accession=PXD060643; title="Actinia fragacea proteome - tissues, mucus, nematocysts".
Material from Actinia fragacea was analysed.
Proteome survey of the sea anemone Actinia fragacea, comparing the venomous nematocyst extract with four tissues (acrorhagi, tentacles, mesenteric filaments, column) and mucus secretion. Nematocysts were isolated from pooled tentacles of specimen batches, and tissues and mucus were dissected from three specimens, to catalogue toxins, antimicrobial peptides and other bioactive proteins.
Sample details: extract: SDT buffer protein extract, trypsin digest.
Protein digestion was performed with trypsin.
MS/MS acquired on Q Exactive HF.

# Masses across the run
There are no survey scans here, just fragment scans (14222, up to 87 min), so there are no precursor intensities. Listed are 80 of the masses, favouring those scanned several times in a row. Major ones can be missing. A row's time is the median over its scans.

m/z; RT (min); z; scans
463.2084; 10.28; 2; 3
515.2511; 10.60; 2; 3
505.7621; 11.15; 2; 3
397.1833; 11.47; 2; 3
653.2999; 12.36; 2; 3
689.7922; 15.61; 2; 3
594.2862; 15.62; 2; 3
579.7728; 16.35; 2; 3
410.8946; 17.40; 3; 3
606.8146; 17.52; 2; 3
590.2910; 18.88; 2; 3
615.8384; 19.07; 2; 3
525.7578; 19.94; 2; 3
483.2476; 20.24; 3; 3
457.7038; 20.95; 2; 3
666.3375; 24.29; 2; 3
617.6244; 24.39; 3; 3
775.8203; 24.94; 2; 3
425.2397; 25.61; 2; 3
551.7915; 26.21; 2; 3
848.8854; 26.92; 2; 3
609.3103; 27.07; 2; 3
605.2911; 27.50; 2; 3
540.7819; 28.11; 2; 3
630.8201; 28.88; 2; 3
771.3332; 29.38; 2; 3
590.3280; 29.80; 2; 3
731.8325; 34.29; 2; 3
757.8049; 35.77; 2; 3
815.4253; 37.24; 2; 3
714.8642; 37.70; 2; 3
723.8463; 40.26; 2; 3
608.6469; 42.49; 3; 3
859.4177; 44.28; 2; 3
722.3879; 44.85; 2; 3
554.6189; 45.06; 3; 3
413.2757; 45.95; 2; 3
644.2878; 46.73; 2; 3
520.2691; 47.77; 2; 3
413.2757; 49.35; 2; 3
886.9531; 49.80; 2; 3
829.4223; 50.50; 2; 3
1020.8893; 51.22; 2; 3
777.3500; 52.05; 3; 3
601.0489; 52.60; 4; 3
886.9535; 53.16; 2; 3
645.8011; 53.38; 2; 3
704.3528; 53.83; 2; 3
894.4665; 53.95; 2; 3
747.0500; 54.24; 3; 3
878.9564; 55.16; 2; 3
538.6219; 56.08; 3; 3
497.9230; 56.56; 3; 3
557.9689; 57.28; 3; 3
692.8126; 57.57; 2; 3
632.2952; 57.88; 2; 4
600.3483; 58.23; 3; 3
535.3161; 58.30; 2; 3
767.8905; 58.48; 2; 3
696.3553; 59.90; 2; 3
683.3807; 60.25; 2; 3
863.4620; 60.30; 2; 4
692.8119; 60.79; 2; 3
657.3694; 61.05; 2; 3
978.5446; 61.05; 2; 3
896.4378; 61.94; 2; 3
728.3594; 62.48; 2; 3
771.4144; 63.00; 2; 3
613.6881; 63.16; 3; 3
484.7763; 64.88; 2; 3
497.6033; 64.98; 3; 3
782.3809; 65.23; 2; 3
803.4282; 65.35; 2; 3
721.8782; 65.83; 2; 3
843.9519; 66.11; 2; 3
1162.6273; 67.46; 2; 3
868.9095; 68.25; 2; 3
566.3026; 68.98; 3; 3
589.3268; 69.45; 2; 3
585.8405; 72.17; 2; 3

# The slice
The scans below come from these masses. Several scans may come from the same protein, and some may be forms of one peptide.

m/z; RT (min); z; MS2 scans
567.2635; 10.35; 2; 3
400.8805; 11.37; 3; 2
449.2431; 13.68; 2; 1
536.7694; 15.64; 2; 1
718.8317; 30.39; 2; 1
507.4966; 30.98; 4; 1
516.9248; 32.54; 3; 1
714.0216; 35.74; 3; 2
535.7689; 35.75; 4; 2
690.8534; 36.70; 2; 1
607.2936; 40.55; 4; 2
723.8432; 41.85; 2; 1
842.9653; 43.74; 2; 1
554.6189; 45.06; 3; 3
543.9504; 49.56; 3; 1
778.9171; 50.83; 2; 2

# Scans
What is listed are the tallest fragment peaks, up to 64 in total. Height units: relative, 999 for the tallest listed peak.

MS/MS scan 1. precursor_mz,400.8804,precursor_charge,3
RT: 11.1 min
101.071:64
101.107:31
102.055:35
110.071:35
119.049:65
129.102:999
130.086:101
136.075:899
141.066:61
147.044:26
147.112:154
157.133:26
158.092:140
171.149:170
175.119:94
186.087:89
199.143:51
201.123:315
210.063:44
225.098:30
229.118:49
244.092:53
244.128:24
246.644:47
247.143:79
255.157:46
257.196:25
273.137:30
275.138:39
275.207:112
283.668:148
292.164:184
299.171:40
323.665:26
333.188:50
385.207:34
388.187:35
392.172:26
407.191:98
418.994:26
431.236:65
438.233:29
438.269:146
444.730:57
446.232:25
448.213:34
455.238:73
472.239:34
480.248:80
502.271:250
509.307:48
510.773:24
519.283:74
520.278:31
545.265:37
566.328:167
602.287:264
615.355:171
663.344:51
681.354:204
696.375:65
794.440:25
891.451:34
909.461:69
Interpreted peaks: 147.112: y1 +K; 275.207: y2 +K; 438.269: y3 +Y; 509.307: y4 +A; 255.157: y4++; 566.328: y5 +G; 283.668: y5++; 681.354: y6 +D; 794.440: y7 +L; 909.461: y8 +D; 455.238: y8++; 519.283: y9++ +K; 292.164: b2 +YK; 407.191: b3 +D; 520.278: b4 +L; 129.102: y1-H2O; 130.086: y1-NH3; 257.196: y2-H2O; 246.644: y4-NH3++; 663.344: y6-H2O; 891.451: y8-H2O; 446.232: y8-H2O++; 510.773: y9-NH3++; 275.138: b2-NH3; 201.123: int(DL-CO); 229.118: int(DL); 244.092: int(DGA); 244.128: int(KD); 472.239: int(KDLD); 101.107: immonium K; 136.075: immonium Y
Proposed sequence: YKDLDGAYKK - 0.99
From: Major antigen-like (LOC116302485, A0A6P8ILG1, Actinia tenebrosa)

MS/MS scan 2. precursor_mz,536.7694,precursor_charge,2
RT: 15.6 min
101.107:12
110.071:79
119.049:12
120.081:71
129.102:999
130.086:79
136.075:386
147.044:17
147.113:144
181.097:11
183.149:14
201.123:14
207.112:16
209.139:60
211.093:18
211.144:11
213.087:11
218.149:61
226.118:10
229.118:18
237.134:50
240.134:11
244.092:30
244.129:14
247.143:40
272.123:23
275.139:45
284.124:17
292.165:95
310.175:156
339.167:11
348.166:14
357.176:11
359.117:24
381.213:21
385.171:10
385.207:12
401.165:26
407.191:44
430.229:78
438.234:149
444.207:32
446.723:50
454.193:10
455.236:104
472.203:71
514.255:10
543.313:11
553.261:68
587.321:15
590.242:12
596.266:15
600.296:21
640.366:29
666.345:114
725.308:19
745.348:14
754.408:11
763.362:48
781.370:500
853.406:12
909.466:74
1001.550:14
Against scan 1, this peptide measures about 128.10 Da lighter. Recurring here: scan 1's b2, b3 and y1. Shifted by that mass: that scan's y3 to 310.175 (y2 here), y4 to 381.213 (y3 here), y5 to 438.234 (y4 here), y6 to 553.261 (y5 here), y7 to 666.345 (y6 here).
Interpreted peaks: 147.113: y1 +K; 310.175: y2 +Y; 381.213: y3 +A; 438.234: y4 +G; 553.261: y5 +D; 666.345: y6 +L; 781.370: y7 +D; 909.466: y8 +K; 455.236: y8++; 292.165: b2 +YK; 407.191: b3 +D; 763.362: b7; 129.102: y1-H2O; 130.086: y1-NH3; 446.723: y8-NH3++; 275.139: b2-NH3; 745.348: b7-H2O; 201.123: int(DL-CO); 229.118: int(DL); 244.092: int(DGA); 244.129: int(KD); 357.176: int(LDGA); 401.165: int(DLDG); 101.107: immonium K; 136.075: immonium Y
Proposed sequence: YKDLDGAYK - 0.99
From: Major antigen-like (LOC116302485, A0A6P8ILG1, Actinia tenebrosa)
Probably mixed in: HVETEEKNPLPDAK [z=3] - 218.149: y2; 237.134: b2; 430.229: y4; 543.313: y5; 596.266: b5; 640.366: y6; 725.308: b6; 754.408: y7; 853.406: b7

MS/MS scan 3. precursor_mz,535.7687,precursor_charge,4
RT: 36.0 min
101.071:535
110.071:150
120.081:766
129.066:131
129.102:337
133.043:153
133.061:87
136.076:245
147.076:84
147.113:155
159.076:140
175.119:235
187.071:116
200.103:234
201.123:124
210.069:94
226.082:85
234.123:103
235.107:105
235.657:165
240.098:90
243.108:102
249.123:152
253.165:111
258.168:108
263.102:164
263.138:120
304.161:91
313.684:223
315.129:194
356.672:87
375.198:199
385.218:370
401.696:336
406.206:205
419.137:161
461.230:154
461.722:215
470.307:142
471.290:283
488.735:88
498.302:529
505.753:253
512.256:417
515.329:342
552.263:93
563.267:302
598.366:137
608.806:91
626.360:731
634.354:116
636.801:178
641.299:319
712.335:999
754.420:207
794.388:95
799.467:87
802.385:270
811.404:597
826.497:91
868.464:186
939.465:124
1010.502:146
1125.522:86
Interpreted peaks: 175.119: y1 +R; 304.161: y2 +E; 375.198: y3 +A; 512.256: y4 +H; 641.299: y5 +E; 712.335: y6 +A; 356.672: y6++; 811.404: y7 +V; 406.206: y7++; 939.465: y8 +Q; 1010.502: y9 +A; 505.753: y9++; 1125.522: y10 +D; 563.267: y10++; 636.801: y11++ +F; 385.218: b3 +LRD; 498.302: b4 +L; 626.360: b5 +Q; 313.684: b5++; 754.420: b6 +Q; 868.464: b7 +N; 461.230: y8-H2O++; 461.722: y8-NH3++; 253.165: b2-NH3; 470.307: a4; 598.366: a5; 159.076: int(DA-CO); 187.071: int(DA); 200.103: int(AQ); 235.107: int(FD-CO); 243.108: int(QN); 263.102: int(FD); 315.129: int(DAQ); 101.071: immonium Q; 110.071: immonium H; 120.081: immonium F
Proposed sequence: LRDLQQNFDAQVAEHAER - 0.99
From: Major antigen-like (LOC116302485, A0A6P8ILG1, Actinia tenebrosa)

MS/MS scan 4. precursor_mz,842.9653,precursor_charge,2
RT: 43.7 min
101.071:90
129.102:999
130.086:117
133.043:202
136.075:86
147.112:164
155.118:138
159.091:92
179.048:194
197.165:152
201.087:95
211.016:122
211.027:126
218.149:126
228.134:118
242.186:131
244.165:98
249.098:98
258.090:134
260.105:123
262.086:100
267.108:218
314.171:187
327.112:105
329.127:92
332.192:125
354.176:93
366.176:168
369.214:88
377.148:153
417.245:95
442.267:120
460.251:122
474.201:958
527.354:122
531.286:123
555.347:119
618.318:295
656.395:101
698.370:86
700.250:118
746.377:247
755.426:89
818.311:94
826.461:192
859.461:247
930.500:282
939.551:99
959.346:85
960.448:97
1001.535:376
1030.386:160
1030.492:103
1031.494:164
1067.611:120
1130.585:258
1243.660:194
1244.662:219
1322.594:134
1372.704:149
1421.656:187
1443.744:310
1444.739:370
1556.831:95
Interpreted peaks: 147.112: y1 +K; 218.149: y2 +A; 332.192: y3 +N; 460.251: y4 +Q; 531.286: y5 +A; 618.318: y6 +S; 746.377: y7 +Q; 859.461: y8 +L; 930.500: y9 +A; 1001.535: y10 +A; 1130.585: y11 +E; 1243.660: y12 +L; 1372.704: y13 +E; 1443.744: y14 +A; 1556.831: y15 +I; 242.186: b2 +KI; 442.267: b4 +AE; 555.347: b5 +L; 755.426: b7 +EA; 826.461: b8 +A; 939.551: b9 +L; 1067.611: b10 +Q; 129.102: y1-H2O; 130.086: y1-NH3; 527.354: a5; 314.171: int(IAE); 101.071: immonium Q; 1244.662: y12 iso1; 1444.739: y14 iso1
Proposed sequence: KIAELEAALQSAQNAK - 0.99
From: Major antigen-like (LOC116302485, A0A6P8ILG1, Actinia tenebrosa)

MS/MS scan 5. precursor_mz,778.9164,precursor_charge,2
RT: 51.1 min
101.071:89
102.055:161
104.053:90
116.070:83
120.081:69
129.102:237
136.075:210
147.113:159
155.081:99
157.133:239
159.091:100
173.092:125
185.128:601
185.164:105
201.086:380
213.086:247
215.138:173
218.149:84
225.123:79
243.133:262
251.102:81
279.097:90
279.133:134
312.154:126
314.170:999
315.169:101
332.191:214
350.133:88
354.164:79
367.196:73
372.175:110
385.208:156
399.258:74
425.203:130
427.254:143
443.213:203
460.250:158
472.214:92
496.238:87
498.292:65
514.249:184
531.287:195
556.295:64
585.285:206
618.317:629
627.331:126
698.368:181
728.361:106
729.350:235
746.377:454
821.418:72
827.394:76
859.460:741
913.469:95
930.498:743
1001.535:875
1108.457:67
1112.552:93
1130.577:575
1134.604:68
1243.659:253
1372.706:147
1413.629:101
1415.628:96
Relative to scan 4, the neutral mass is about 128.10 Da lighter. Shared peaks include that scan's y6, y7, y8, y9, y10, y11, y12 and y13. Shifted by that mass: scan 4's b4 to 314.170 (b3 here), b5 to 427.254 (b4 here), b7 to 627.331 (b6 here), b8 to 698.368 (b7 here).
Interpreted peaks: 147.113: y1 +K; 218.149: y2 +A; 332.191: y3 +N; 460.250: y4 +Q; 531.287: y5 +A; 618.317: y6 +S; 746.377: y7 +Q; 859.460: y8 +L; 930.498: y9 +A; 1001.535: y10 +A; 1130.577: y11 +E; 1243.659: y12 +L; 1372.706: y13 +E; 185.128: b2 +IA; 314.170: b3 +E; 427.254: b4 +L; 556.295: b5 +E; 627.331: b6 +A; 698.368: b7 +A; 129.102: y1-H2O; 315.169: y3-NH3; 728.361: y7-H2O; 729.350: y7-NH3; 913.469: y9-NH3; 157.133: a2; 399.258: a4; 173.092: int(AE-CO); 201.086: int(AE); 215.138: int(EL-CO); 225.123: int(EL-H2O); 243.133: int(EL); 354.164: int(ELE-H2O); 372.175: int(ELE); 385.208: int(LEAA); 443.213: int(AELE); 101.071: immonium Q; 102.055: immonium E
Proposed sequence: IAELEAALQSAQNAK - 0.99
From: Major antigen-like (LOC116302485, A0A6P8ILG1, Actinia tenebrosa)

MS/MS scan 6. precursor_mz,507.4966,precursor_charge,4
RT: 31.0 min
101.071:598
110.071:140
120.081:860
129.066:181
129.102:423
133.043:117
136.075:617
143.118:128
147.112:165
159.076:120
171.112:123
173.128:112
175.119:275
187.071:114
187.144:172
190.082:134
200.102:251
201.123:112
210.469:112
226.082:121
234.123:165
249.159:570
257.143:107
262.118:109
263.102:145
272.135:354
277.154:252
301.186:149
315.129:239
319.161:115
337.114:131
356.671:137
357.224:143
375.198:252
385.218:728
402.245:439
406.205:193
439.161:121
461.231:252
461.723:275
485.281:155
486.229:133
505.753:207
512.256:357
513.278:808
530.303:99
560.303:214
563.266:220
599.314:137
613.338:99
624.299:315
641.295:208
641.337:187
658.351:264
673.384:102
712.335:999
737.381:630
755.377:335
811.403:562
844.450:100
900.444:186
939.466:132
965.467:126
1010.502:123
Relative to scan 3, the neutral mass is about 113.09 Da lighter. Shared peaks include that scan's y6, y6++, y7, y7++, y8, y9, y9++ and y10++. Shifted by that mass, divided by the ion's charge: that scan's b3 to 272.135 (b2 here), b4 to 385.218 (b3 here), b5 to 513.278 (b4 here), b5++ to 257.143 (b4++ here), b6 to 641.337 (b5 here).
Interpreted peaks: 175.119: y1 +R; 375.198: y3 +AE; 512.256: y4 +H; 641.295: y5 +E; 712.335: y6 +A; 356.671: y6++; 811.403: y7 +V; 406.205: y7++; 939.466: y8 +Q; 1010.502: y9 +A; 505.753: y9++; 563.266: y10++ +D; 624.299: y16+++; 272.135: b2 +RD; 385.218: b3 +L; 513.278: b4 +Q; 257.143: b4++; 641.337: b5 +Q; 755.377: b6 +N; 461.231: y8-H2O++; 461.723: y8-NH3++; 357.224: a3; 485.281: a4; 613.338: a5; 143.118: int(VA-CO); 159.076: int(DA-CO); 171.112: int(VA); 187.071: int(DA); 200.102: int(AQ); 234.123: int(NF-CO); 262.118: int(NF); 263.102: int(FD); 315.129: int(DAQ); 101.071: immonium Q; 110.071: immonium H; 120.081: immonium F
Proposed sequence: RDLQQNFDAQVAEHAER - 0.99
From: Major antigen-like (LOC116302485, A0A6P8ILG1, Actinia tenebrosa)

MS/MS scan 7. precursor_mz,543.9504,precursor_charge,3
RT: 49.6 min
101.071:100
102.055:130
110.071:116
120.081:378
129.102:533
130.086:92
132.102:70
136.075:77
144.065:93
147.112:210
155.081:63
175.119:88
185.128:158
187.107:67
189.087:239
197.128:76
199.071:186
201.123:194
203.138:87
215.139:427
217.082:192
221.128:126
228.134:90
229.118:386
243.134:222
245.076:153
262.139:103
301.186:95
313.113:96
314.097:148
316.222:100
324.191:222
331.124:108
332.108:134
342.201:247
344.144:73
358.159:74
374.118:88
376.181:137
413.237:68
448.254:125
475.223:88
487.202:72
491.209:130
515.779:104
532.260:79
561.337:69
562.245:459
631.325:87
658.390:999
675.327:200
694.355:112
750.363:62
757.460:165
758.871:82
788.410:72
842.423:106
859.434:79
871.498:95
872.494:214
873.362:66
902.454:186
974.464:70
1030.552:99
Interpreted peaks: 147.112: y1 +K; 262.139: y2 +D; 376.181: y3 +N; 491.209: y4 +D; 562.245: y5 +A; 675.327: y6 +L; 788.410: y7 +L; 902.454: y8 +N; 1030.552: y9 +K; 515.779: y9++; 694.355: y12++ +DEI; 758.871: y13++ +E; 243.134: b2 +LE; 358.159: b3 +D; 487.202: b4 +E; 842.423: b7 +IKN; 129.102: y1-H2O; 130.086: y1-NH3; 750.363: y13-NH3++; 215.139: a2; 374.118: int(EDE); 413.237: int(LLAD); 102.055: immonium E
Proposed sequence: LEDEIKNLLADNDK - 0.99
From: Major antigen-like (LOC116302485, A0A6P8ILG1, Actinia tenebrosa)

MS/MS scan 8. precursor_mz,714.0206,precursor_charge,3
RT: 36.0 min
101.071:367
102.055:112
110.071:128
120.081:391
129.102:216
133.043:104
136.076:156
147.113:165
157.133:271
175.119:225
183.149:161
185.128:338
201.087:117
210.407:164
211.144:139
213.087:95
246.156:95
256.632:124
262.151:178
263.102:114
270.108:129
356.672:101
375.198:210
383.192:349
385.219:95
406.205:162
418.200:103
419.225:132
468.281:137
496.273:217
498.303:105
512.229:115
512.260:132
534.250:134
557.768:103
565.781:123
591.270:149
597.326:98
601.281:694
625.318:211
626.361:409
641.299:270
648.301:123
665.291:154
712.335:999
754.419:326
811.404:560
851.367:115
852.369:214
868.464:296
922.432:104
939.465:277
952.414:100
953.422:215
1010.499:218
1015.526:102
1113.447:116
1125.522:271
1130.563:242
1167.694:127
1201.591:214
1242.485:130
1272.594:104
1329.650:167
The same neutral mass as scan 3, at another charge and at about the same time. The peaks in common include scan 3's y5, y6, y6++, y7, y7++, y8, y9 and y10.
Interpreted peaks: 175.119: y1 +R; 375.198: y3 +AE; 512.260: y4 +H; 256.632: y4++; 641.299: y5 +E; 712.335: y6 +A; 356.672: y6++; 811.404: y7 +V; 406.205: y7++; 939.465: y8 +Q; 1010.499: y9 +A; 1125.522: y10 +D; 1272.594: y11 +F; 385.219: b3 +LRD; 498.303: b4 +L; 626.361: b5 +Q; 754.419: b6 +Q; 868.464: b7 +N; 1015.526: b8 +F; 1130.563: b9 +D; 565.781: b9++; 1201.591: b10 +A; 1329.650: b11 +Q; 922.432: y8-NH3; 201.087: int(AE); 263.102: int(FD); 101.071: immonium Q; 102.055: immonium E; 110.071: immonium H; 120.081: immonium F
Proposed sequence: LRDLQQNFDAQVAEHAER - 0.99
From: Major antigen-like (LOC116302485, A0A6P8ILG1, Actinia tenebrosa)

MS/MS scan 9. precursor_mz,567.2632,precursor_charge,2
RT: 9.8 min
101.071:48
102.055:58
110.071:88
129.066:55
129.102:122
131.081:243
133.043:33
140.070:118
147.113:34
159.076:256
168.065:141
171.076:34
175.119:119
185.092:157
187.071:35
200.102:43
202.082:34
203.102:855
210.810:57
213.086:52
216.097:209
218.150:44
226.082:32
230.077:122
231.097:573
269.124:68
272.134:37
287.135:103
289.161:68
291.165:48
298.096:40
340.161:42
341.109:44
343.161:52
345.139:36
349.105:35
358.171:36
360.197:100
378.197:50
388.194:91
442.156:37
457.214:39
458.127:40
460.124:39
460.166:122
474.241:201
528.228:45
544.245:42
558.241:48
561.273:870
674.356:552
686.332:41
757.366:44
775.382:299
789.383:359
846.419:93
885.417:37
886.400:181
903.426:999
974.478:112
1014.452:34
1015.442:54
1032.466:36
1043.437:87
Interpreted peaks: 175.119: y1 +R; 289.161: y2 +N; 360.197: y3 +A; 474.241: y4 +N; 561.273: y5 +S; 674.356: y6 +L; 789.383: y7 +D; 903.426: y8 +N; 1032.466: y9 +E; 231.097: b2 +TE; 345.139: b3 +N; 460.166: b4 +D; 272.134: y2-NH3; 457.214: y4-NH3; 544.245: y5-NH3; 885.417: y8-H2O; 886.400: y8-NH3; 1014.452: y9-H2O; 1015.442: y9-NH3; 213.086: b2-H2O; 442.156: b4-H2O; 203.102: a2; 202.082: int(SN); 230.077: int(ND); 343.161: int(NDL); 102.055: immonium E
Proposed sequence: TENDLSNANR - 0.99
From: Major antigen-like (LOC116302485, A0A6P8ILG1, Actinia tenebrosa)

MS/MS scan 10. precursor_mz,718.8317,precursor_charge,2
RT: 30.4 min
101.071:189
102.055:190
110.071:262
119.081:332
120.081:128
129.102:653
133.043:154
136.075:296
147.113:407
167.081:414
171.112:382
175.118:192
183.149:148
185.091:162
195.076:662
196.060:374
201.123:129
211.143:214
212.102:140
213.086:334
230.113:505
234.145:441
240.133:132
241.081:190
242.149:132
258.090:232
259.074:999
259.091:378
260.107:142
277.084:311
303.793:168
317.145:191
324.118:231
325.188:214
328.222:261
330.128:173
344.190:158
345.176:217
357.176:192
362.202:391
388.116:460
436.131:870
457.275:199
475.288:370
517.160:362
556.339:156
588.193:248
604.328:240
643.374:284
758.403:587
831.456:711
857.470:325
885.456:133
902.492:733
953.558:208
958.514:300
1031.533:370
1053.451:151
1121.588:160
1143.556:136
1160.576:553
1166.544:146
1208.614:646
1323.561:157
Interpreted peaks: 147.113: y1 +K; 234.145: y2 +S; 362.202: y3 +Q; 475.288: y4 +L; 604.328: y5 +E; 831.456: y7 +LN; 902.492: y8 +A; 1031.533: y9 +E; 1160.576: y10 +E; 277.084: b2 +EM(ox); 129.102: y1-H2O; 344.190: y3-H2O; 345.176: y3-NH3; 457.275: y4-H2O; 1143.556: y10-NH3; 213.086: b2-CH4SO; 259.074: b2-H2O; 388.116: b3-H2O; 517.160: b4-H2O; 588.193: b5-H2O; 102.055: a1; 330.128: int(EEA); 357.176: int(LNE); 101.071: immonium Q
Proposed sequence: EM(ox)EEALNELQSK - 0.99
From: Major antigen-like (LOC116302485, A0A6P8ILG1, Actinia tenebrosa)

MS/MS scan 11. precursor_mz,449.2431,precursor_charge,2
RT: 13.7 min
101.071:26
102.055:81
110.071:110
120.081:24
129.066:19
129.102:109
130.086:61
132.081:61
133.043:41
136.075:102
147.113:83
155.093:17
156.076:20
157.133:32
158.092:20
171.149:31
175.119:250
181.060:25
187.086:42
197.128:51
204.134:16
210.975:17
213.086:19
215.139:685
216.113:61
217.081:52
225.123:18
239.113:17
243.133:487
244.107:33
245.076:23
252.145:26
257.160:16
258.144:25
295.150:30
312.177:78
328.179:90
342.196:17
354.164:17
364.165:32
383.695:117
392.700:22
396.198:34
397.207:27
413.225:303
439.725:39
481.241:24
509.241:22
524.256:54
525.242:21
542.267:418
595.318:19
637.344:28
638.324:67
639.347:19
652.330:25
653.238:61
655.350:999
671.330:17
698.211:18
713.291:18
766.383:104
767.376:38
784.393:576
Interpreted peaks: 175.119: y1 +R; 312.177: y2 +H; 413.225: y3 +T; 542.267: y4 +E; 655.350: y5 +I; 328.179: y5++; 784.393: y6 +E; 392.700: y6++; 243.133: b2 +IE; 158.092: y1-NH3; 295.150: y2-NH3; 396.198: y3-NH3; 524.256: y4-H2O; 525.242: y4-NH3; 637.344: y5-H2O; 638.324: y5-NH3; 766.383: y6-H2O; 383.695: y6-H2O++; 225.123: b2-H2O; 215.139: a2; 239.113: int(TH); 481.241: int(IETH); 102.055: immonium E; 110.071: immonium H
Proposed sequence: IEIETHR - 0.99
From: Major antigen-like (LOC116302485, A0A6P8ILG1, Actinia tenebrosa)

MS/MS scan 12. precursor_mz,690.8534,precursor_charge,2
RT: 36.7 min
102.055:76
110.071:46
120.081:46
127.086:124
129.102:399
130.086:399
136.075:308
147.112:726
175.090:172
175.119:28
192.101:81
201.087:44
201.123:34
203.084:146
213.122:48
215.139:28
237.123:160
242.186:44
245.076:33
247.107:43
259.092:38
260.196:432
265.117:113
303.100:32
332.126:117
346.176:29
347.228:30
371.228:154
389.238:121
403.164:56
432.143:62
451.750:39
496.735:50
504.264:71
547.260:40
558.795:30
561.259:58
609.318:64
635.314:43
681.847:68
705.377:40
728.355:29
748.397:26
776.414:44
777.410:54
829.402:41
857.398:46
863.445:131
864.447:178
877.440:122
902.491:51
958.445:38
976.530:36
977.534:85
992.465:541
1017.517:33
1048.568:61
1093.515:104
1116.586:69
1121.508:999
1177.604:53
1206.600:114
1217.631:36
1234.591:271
Interpreted peaks: 147.112: y1 +K; 260.196: y2 +I; 389.238: y3 +E; 504.264: y4 +D; 902.491: y7 +RLE; 451.750: y7++; 1017.517: y8 +D; 1116.586: y9 +V; 558.795: y9++; 1217.631: y10 +T; 609.318: y10++; 265.117: b2 +YT; 635.314: b5 +VDR; 748.397: b6 +L; 877.440: b7 +E; 992.465: b8 +D; 496.735: b8++; 1121.508: b9 +E; 561.259: b9++; 1234.591: b10 +I; 129.102: y1-H2O; 130.086: y1-NH3; 242.186: y2-H2O; 371.228: y3-H2O; 247.107: b2-H2O; 346.176: b3-H2O; 237.123: a2; 1093.515: a9; 1206.600: a10; 681.847: precursor-H2O++; 201.123: int(TV); 245.076: int(ED); 102.055: immonium E; 136.075: immonium Y
Proposed sequence: YTVDRLEDEIK - 0.99
From: Major antigen-like (LOC116302485, A0A6P8ILG1, Actinia tenebrosa)

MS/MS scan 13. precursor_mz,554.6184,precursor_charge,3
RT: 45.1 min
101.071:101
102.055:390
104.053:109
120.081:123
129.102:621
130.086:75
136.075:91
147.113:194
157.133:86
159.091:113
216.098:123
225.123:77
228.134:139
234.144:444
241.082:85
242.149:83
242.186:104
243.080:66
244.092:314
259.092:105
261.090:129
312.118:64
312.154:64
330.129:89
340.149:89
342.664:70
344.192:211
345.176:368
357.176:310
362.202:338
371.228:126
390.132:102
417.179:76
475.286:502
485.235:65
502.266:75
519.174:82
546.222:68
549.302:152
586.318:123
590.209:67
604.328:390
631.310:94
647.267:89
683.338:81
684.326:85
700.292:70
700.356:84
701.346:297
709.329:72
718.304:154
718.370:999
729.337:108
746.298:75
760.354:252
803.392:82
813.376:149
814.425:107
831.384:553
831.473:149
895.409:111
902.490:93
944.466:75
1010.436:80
Relative to scan 10, this peptide measures about 225.18 Da heavier. Recurring here: that scan's y1, y2, y3, y4, y5 and y8. Shifted by that mass: scan 10's b2 to 502.266 (b4 here).
Interpreted peaks: 147.113: y1 +K; 234.144: y2 +S; 362.202: y3 +Q; 475.286: y4 +L; 604.328: y5 +E; 718.370: y6 +N; 902.490: y8 +AL; 242.186: b2 +IK; 371.228: b3 +E; 502.266: b4 +M; 631.310: b5 +E; 760.354: b6 +E; 831.384: b7 +A; 944.466: b8 +L; 129.102: y1-H2O; 130.086: y1-NH3; 344.192: y3-H2O; 345.176: y3-NH3; 586.318: y5-H2O; 700.356: y6-H2O; 701.346: y6-NH3; 814.425: y7-NH3; 813.376: b7-H2O; 803.392: a7; 216.098: int(QS); 228.134: int(LN); 241.082: int(EE-H2O); 242.149: int(LQ); 243.080: int(EM-H2O); 244.092: int(NE); 259.092: int(EE); 261.090: int(EM); 312.118: int(EEA-H2O); 330.129: int(EEA); 357.176: int(LNE); 390.132: int(EME); 485.235: int(NELQ); 519.174: int(EMEE); 101.071: immonium Q; 102.055: immonium E; 104.053: immonium M
Proposed sequence: IKEMEEALNELQSK - 0.99
From: Major antigen-like (LOC116302485, A0A6P8ILG1, Actinia tenebrosa)

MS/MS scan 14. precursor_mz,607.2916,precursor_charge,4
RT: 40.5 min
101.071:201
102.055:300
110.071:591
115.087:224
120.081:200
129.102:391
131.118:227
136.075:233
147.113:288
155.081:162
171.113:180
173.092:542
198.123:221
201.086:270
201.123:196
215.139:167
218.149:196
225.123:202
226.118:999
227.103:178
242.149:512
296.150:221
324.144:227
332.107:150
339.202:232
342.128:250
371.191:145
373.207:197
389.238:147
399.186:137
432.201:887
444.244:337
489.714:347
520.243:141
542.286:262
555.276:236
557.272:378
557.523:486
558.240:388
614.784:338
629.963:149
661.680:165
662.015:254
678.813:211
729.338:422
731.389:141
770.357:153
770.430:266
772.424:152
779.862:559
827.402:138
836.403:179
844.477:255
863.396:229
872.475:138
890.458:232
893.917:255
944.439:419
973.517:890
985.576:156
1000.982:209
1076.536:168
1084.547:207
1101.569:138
Interpreted peaks: 863.396: y7; 432.201: y7++; 489.714: y8++ +N(deam); 558.240: y9++ +H; 614.784: y10++ +L; 678.813: y11++ +Q; 729.338: y12++ +T; 779.862: y13++ +T; 520.243: y13+++; 836.403: y14++ +L; 893.917: y15++ +D; 944.439: y16++ +T; 629.963: y16+++; 1000.982: y17++ +I; 557.272: y19++++ +PQ; 201.086: b2 +AE; 827.402: y14-H2O++; 173.092: a2; 339.202: int(PQI); 444.244: int(LTTQ); 555.276: int(PQITD); 101.071: immonium Q; 102.055: immonium E; 110.071: immonium H; 557.523: y19++++ iso1
Proposed sequence: AEPQITDLTTQLHN(deam)SRDENSR - 0.98
From: Major antigen-like (LOC116302485, A0A6P8ILG1, Actinia tenebrosa)

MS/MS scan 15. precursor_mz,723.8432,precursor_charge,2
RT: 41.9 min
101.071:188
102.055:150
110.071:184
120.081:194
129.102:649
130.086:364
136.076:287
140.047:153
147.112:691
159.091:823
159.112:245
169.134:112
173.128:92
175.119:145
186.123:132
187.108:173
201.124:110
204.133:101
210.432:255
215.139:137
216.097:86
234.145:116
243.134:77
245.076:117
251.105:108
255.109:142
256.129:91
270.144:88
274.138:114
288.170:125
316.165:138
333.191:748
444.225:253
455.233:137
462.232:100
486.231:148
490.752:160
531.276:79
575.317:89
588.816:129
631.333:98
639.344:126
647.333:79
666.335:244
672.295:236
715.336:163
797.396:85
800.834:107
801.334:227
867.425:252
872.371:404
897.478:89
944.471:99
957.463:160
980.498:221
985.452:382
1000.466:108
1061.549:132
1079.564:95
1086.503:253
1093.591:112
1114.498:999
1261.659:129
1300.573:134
Interpreted peaks: 147.112: y1 +K; 333.191: y2 +W; 462.232: y3 +E; 575.317: y4 +L; 666.335: y11++; 486.231: b4; 672.295: b6 +AD; 801.334: b7 +E; 872.371: b8 +A; 985.452: b9 +L; 1114.498: b10 +E; 1300.573: b11 +W; 129.102: y1-H2O; 130.086: y1-NH3; 316.165: y2-NH3; 444.225: y3-H2O; 255.109: b2-NH3; 957.463: a9; 1086.503: a10; 715.336: precursor-NH3++; 215.139: int(LE-CO); 243.134: int(LE); 245.076: int(DE); 102.055: immonium E; 159.091: immonium W
Proposed sequence: DRVDADEALEWK - 0.99
From: Major antigen-like (LOC116302485, A0A6P8ILG1, Actinia tenebrosa)

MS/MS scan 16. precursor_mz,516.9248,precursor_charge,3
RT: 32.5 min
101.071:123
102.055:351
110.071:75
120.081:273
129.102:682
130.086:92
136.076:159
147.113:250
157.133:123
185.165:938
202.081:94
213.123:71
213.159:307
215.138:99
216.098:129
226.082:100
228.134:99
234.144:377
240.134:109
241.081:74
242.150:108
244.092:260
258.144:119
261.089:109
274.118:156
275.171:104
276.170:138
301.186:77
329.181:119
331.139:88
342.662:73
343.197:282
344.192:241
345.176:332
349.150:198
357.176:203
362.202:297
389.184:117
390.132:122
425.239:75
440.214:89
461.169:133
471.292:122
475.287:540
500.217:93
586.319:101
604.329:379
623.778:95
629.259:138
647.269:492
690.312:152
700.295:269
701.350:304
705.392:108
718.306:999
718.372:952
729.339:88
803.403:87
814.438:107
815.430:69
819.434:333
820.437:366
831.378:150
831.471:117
Relative to scan 13, the neutral mass is about 113.08 Da lighter. The peaks in common include scan 13's y1, y2, y3, y4, y5 and y6. Shifted by that mass: scan 13's b3 to 258.144 (b2 here), b4 to 389.184 (b3 here), b6 to 647.269 (b5 here), b7 to 718.306 (b6 here).
Interpreted peaks: 147.113: y1 +K; 234.144: y2 +S; 362.202: y3 +Q; 475.287: y4 +L; 604.329: y5 +E; 718.372: y6 +N; 258.144: b2 +KE; 389.184: b3 +M; 647.269: b5 +EE; 718.306: b6 +A; 129.102: y1-H2O; 130.086: y1-NH3; 344.192: y3-H2O; 345.176: y3-NH3; 586.319: y5-H2O; 701.350: y6-NH3; 240.134: b2-H2O; 500.217: b4-H2O; 629.259: b5-H2O; 700.295: b6-H2O; 690.312: a6; 216.098: int(QS); 226.082: int(NE-H2O); 228.134: int(LN); 242.150: int(LQ); 244.092: int(NE); 261.089: int(EM); 329.181: int(LQS); 357.176: int(LNE); 390.132: int(EME); 461.169: int(MEEA); 101.071: immonium Q; 102.055: immonium E
Proposed sequence: KEMEEALNELQSK - 0.99
From: Major antigen-like (LOC116302485, A0A6P8ILG1, Actinia tenebrosa)

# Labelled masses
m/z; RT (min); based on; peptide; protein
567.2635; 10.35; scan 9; TENDLSNANR; Major antigen-like (A0A6P8ILG1)
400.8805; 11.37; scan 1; YKDLDGAYKK; Major antigen-like (A0A6P8ILG1)
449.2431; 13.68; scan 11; IEIETHR; Major antigen-like (A0A6P8ILG1)
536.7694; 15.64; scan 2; YKDLDGAYK; Major antigen-like (A0A6P8ILG1)
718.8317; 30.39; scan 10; EM(ox)EEALNELQSK; Major antigen-like (A0A6P8ILG1)
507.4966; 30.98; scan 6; RDLQQNFDAQVAEHAER; Major antigen-like (A0A6P8ILG1)
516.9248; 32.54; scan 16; KEMEEALNELQSK; Major antigen-like (A0A6P8ILG1)
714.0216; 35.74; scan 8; LRDLQQNFDAQVAEHAER; Major antigen-like (A0A6P8ILG1)
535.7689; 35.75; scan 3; LRDLQQNFDAQVAEHAER; Major antigen-like (A0A6P8ILG1)
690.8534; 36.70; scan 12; YTVDRLEDEIK; Major antigen-like (A0A6P8ILG1)
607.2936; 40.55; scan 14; AEPQITDLTTQLHN(deam)SRDENSR; Major antigen-like (A0A6P8ILG1)
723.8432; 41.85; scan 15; DRVDADEALEWK; Major antigen-like (A0A6P8ILG1)
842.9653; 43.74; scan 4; KIAELEAALQSAQNAK; Major antigen-like (A0A6P8ILG1)
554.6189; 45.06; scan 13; IKEMEEALNELQSK; Major antigen-like (A0A6P8ILG1)
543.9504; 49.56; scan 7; LEDEIKNLLADNDK; Major antigen-like (A0A6P8ILG1)
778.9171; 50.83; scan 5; IAELEAALQSAQNAK; Major antigen-like (A0A6P8ILG1)

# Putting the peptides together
- Scans 1, 2, 3, 4, 5, 6, 7, 8, 9, 10, 11, 12, 13, 14, 15 and 16: 15 peptides of Major antigen-like (LOC116302485, A0A6P8ILG1, Actinia tenebrosa). These scans cover residues 2006-2012, 2052-2061, 2083-2092, 2108-2133, 2205-2220, 2276-2293, 2295-2313 and 2342-2362 of its 2835 residues.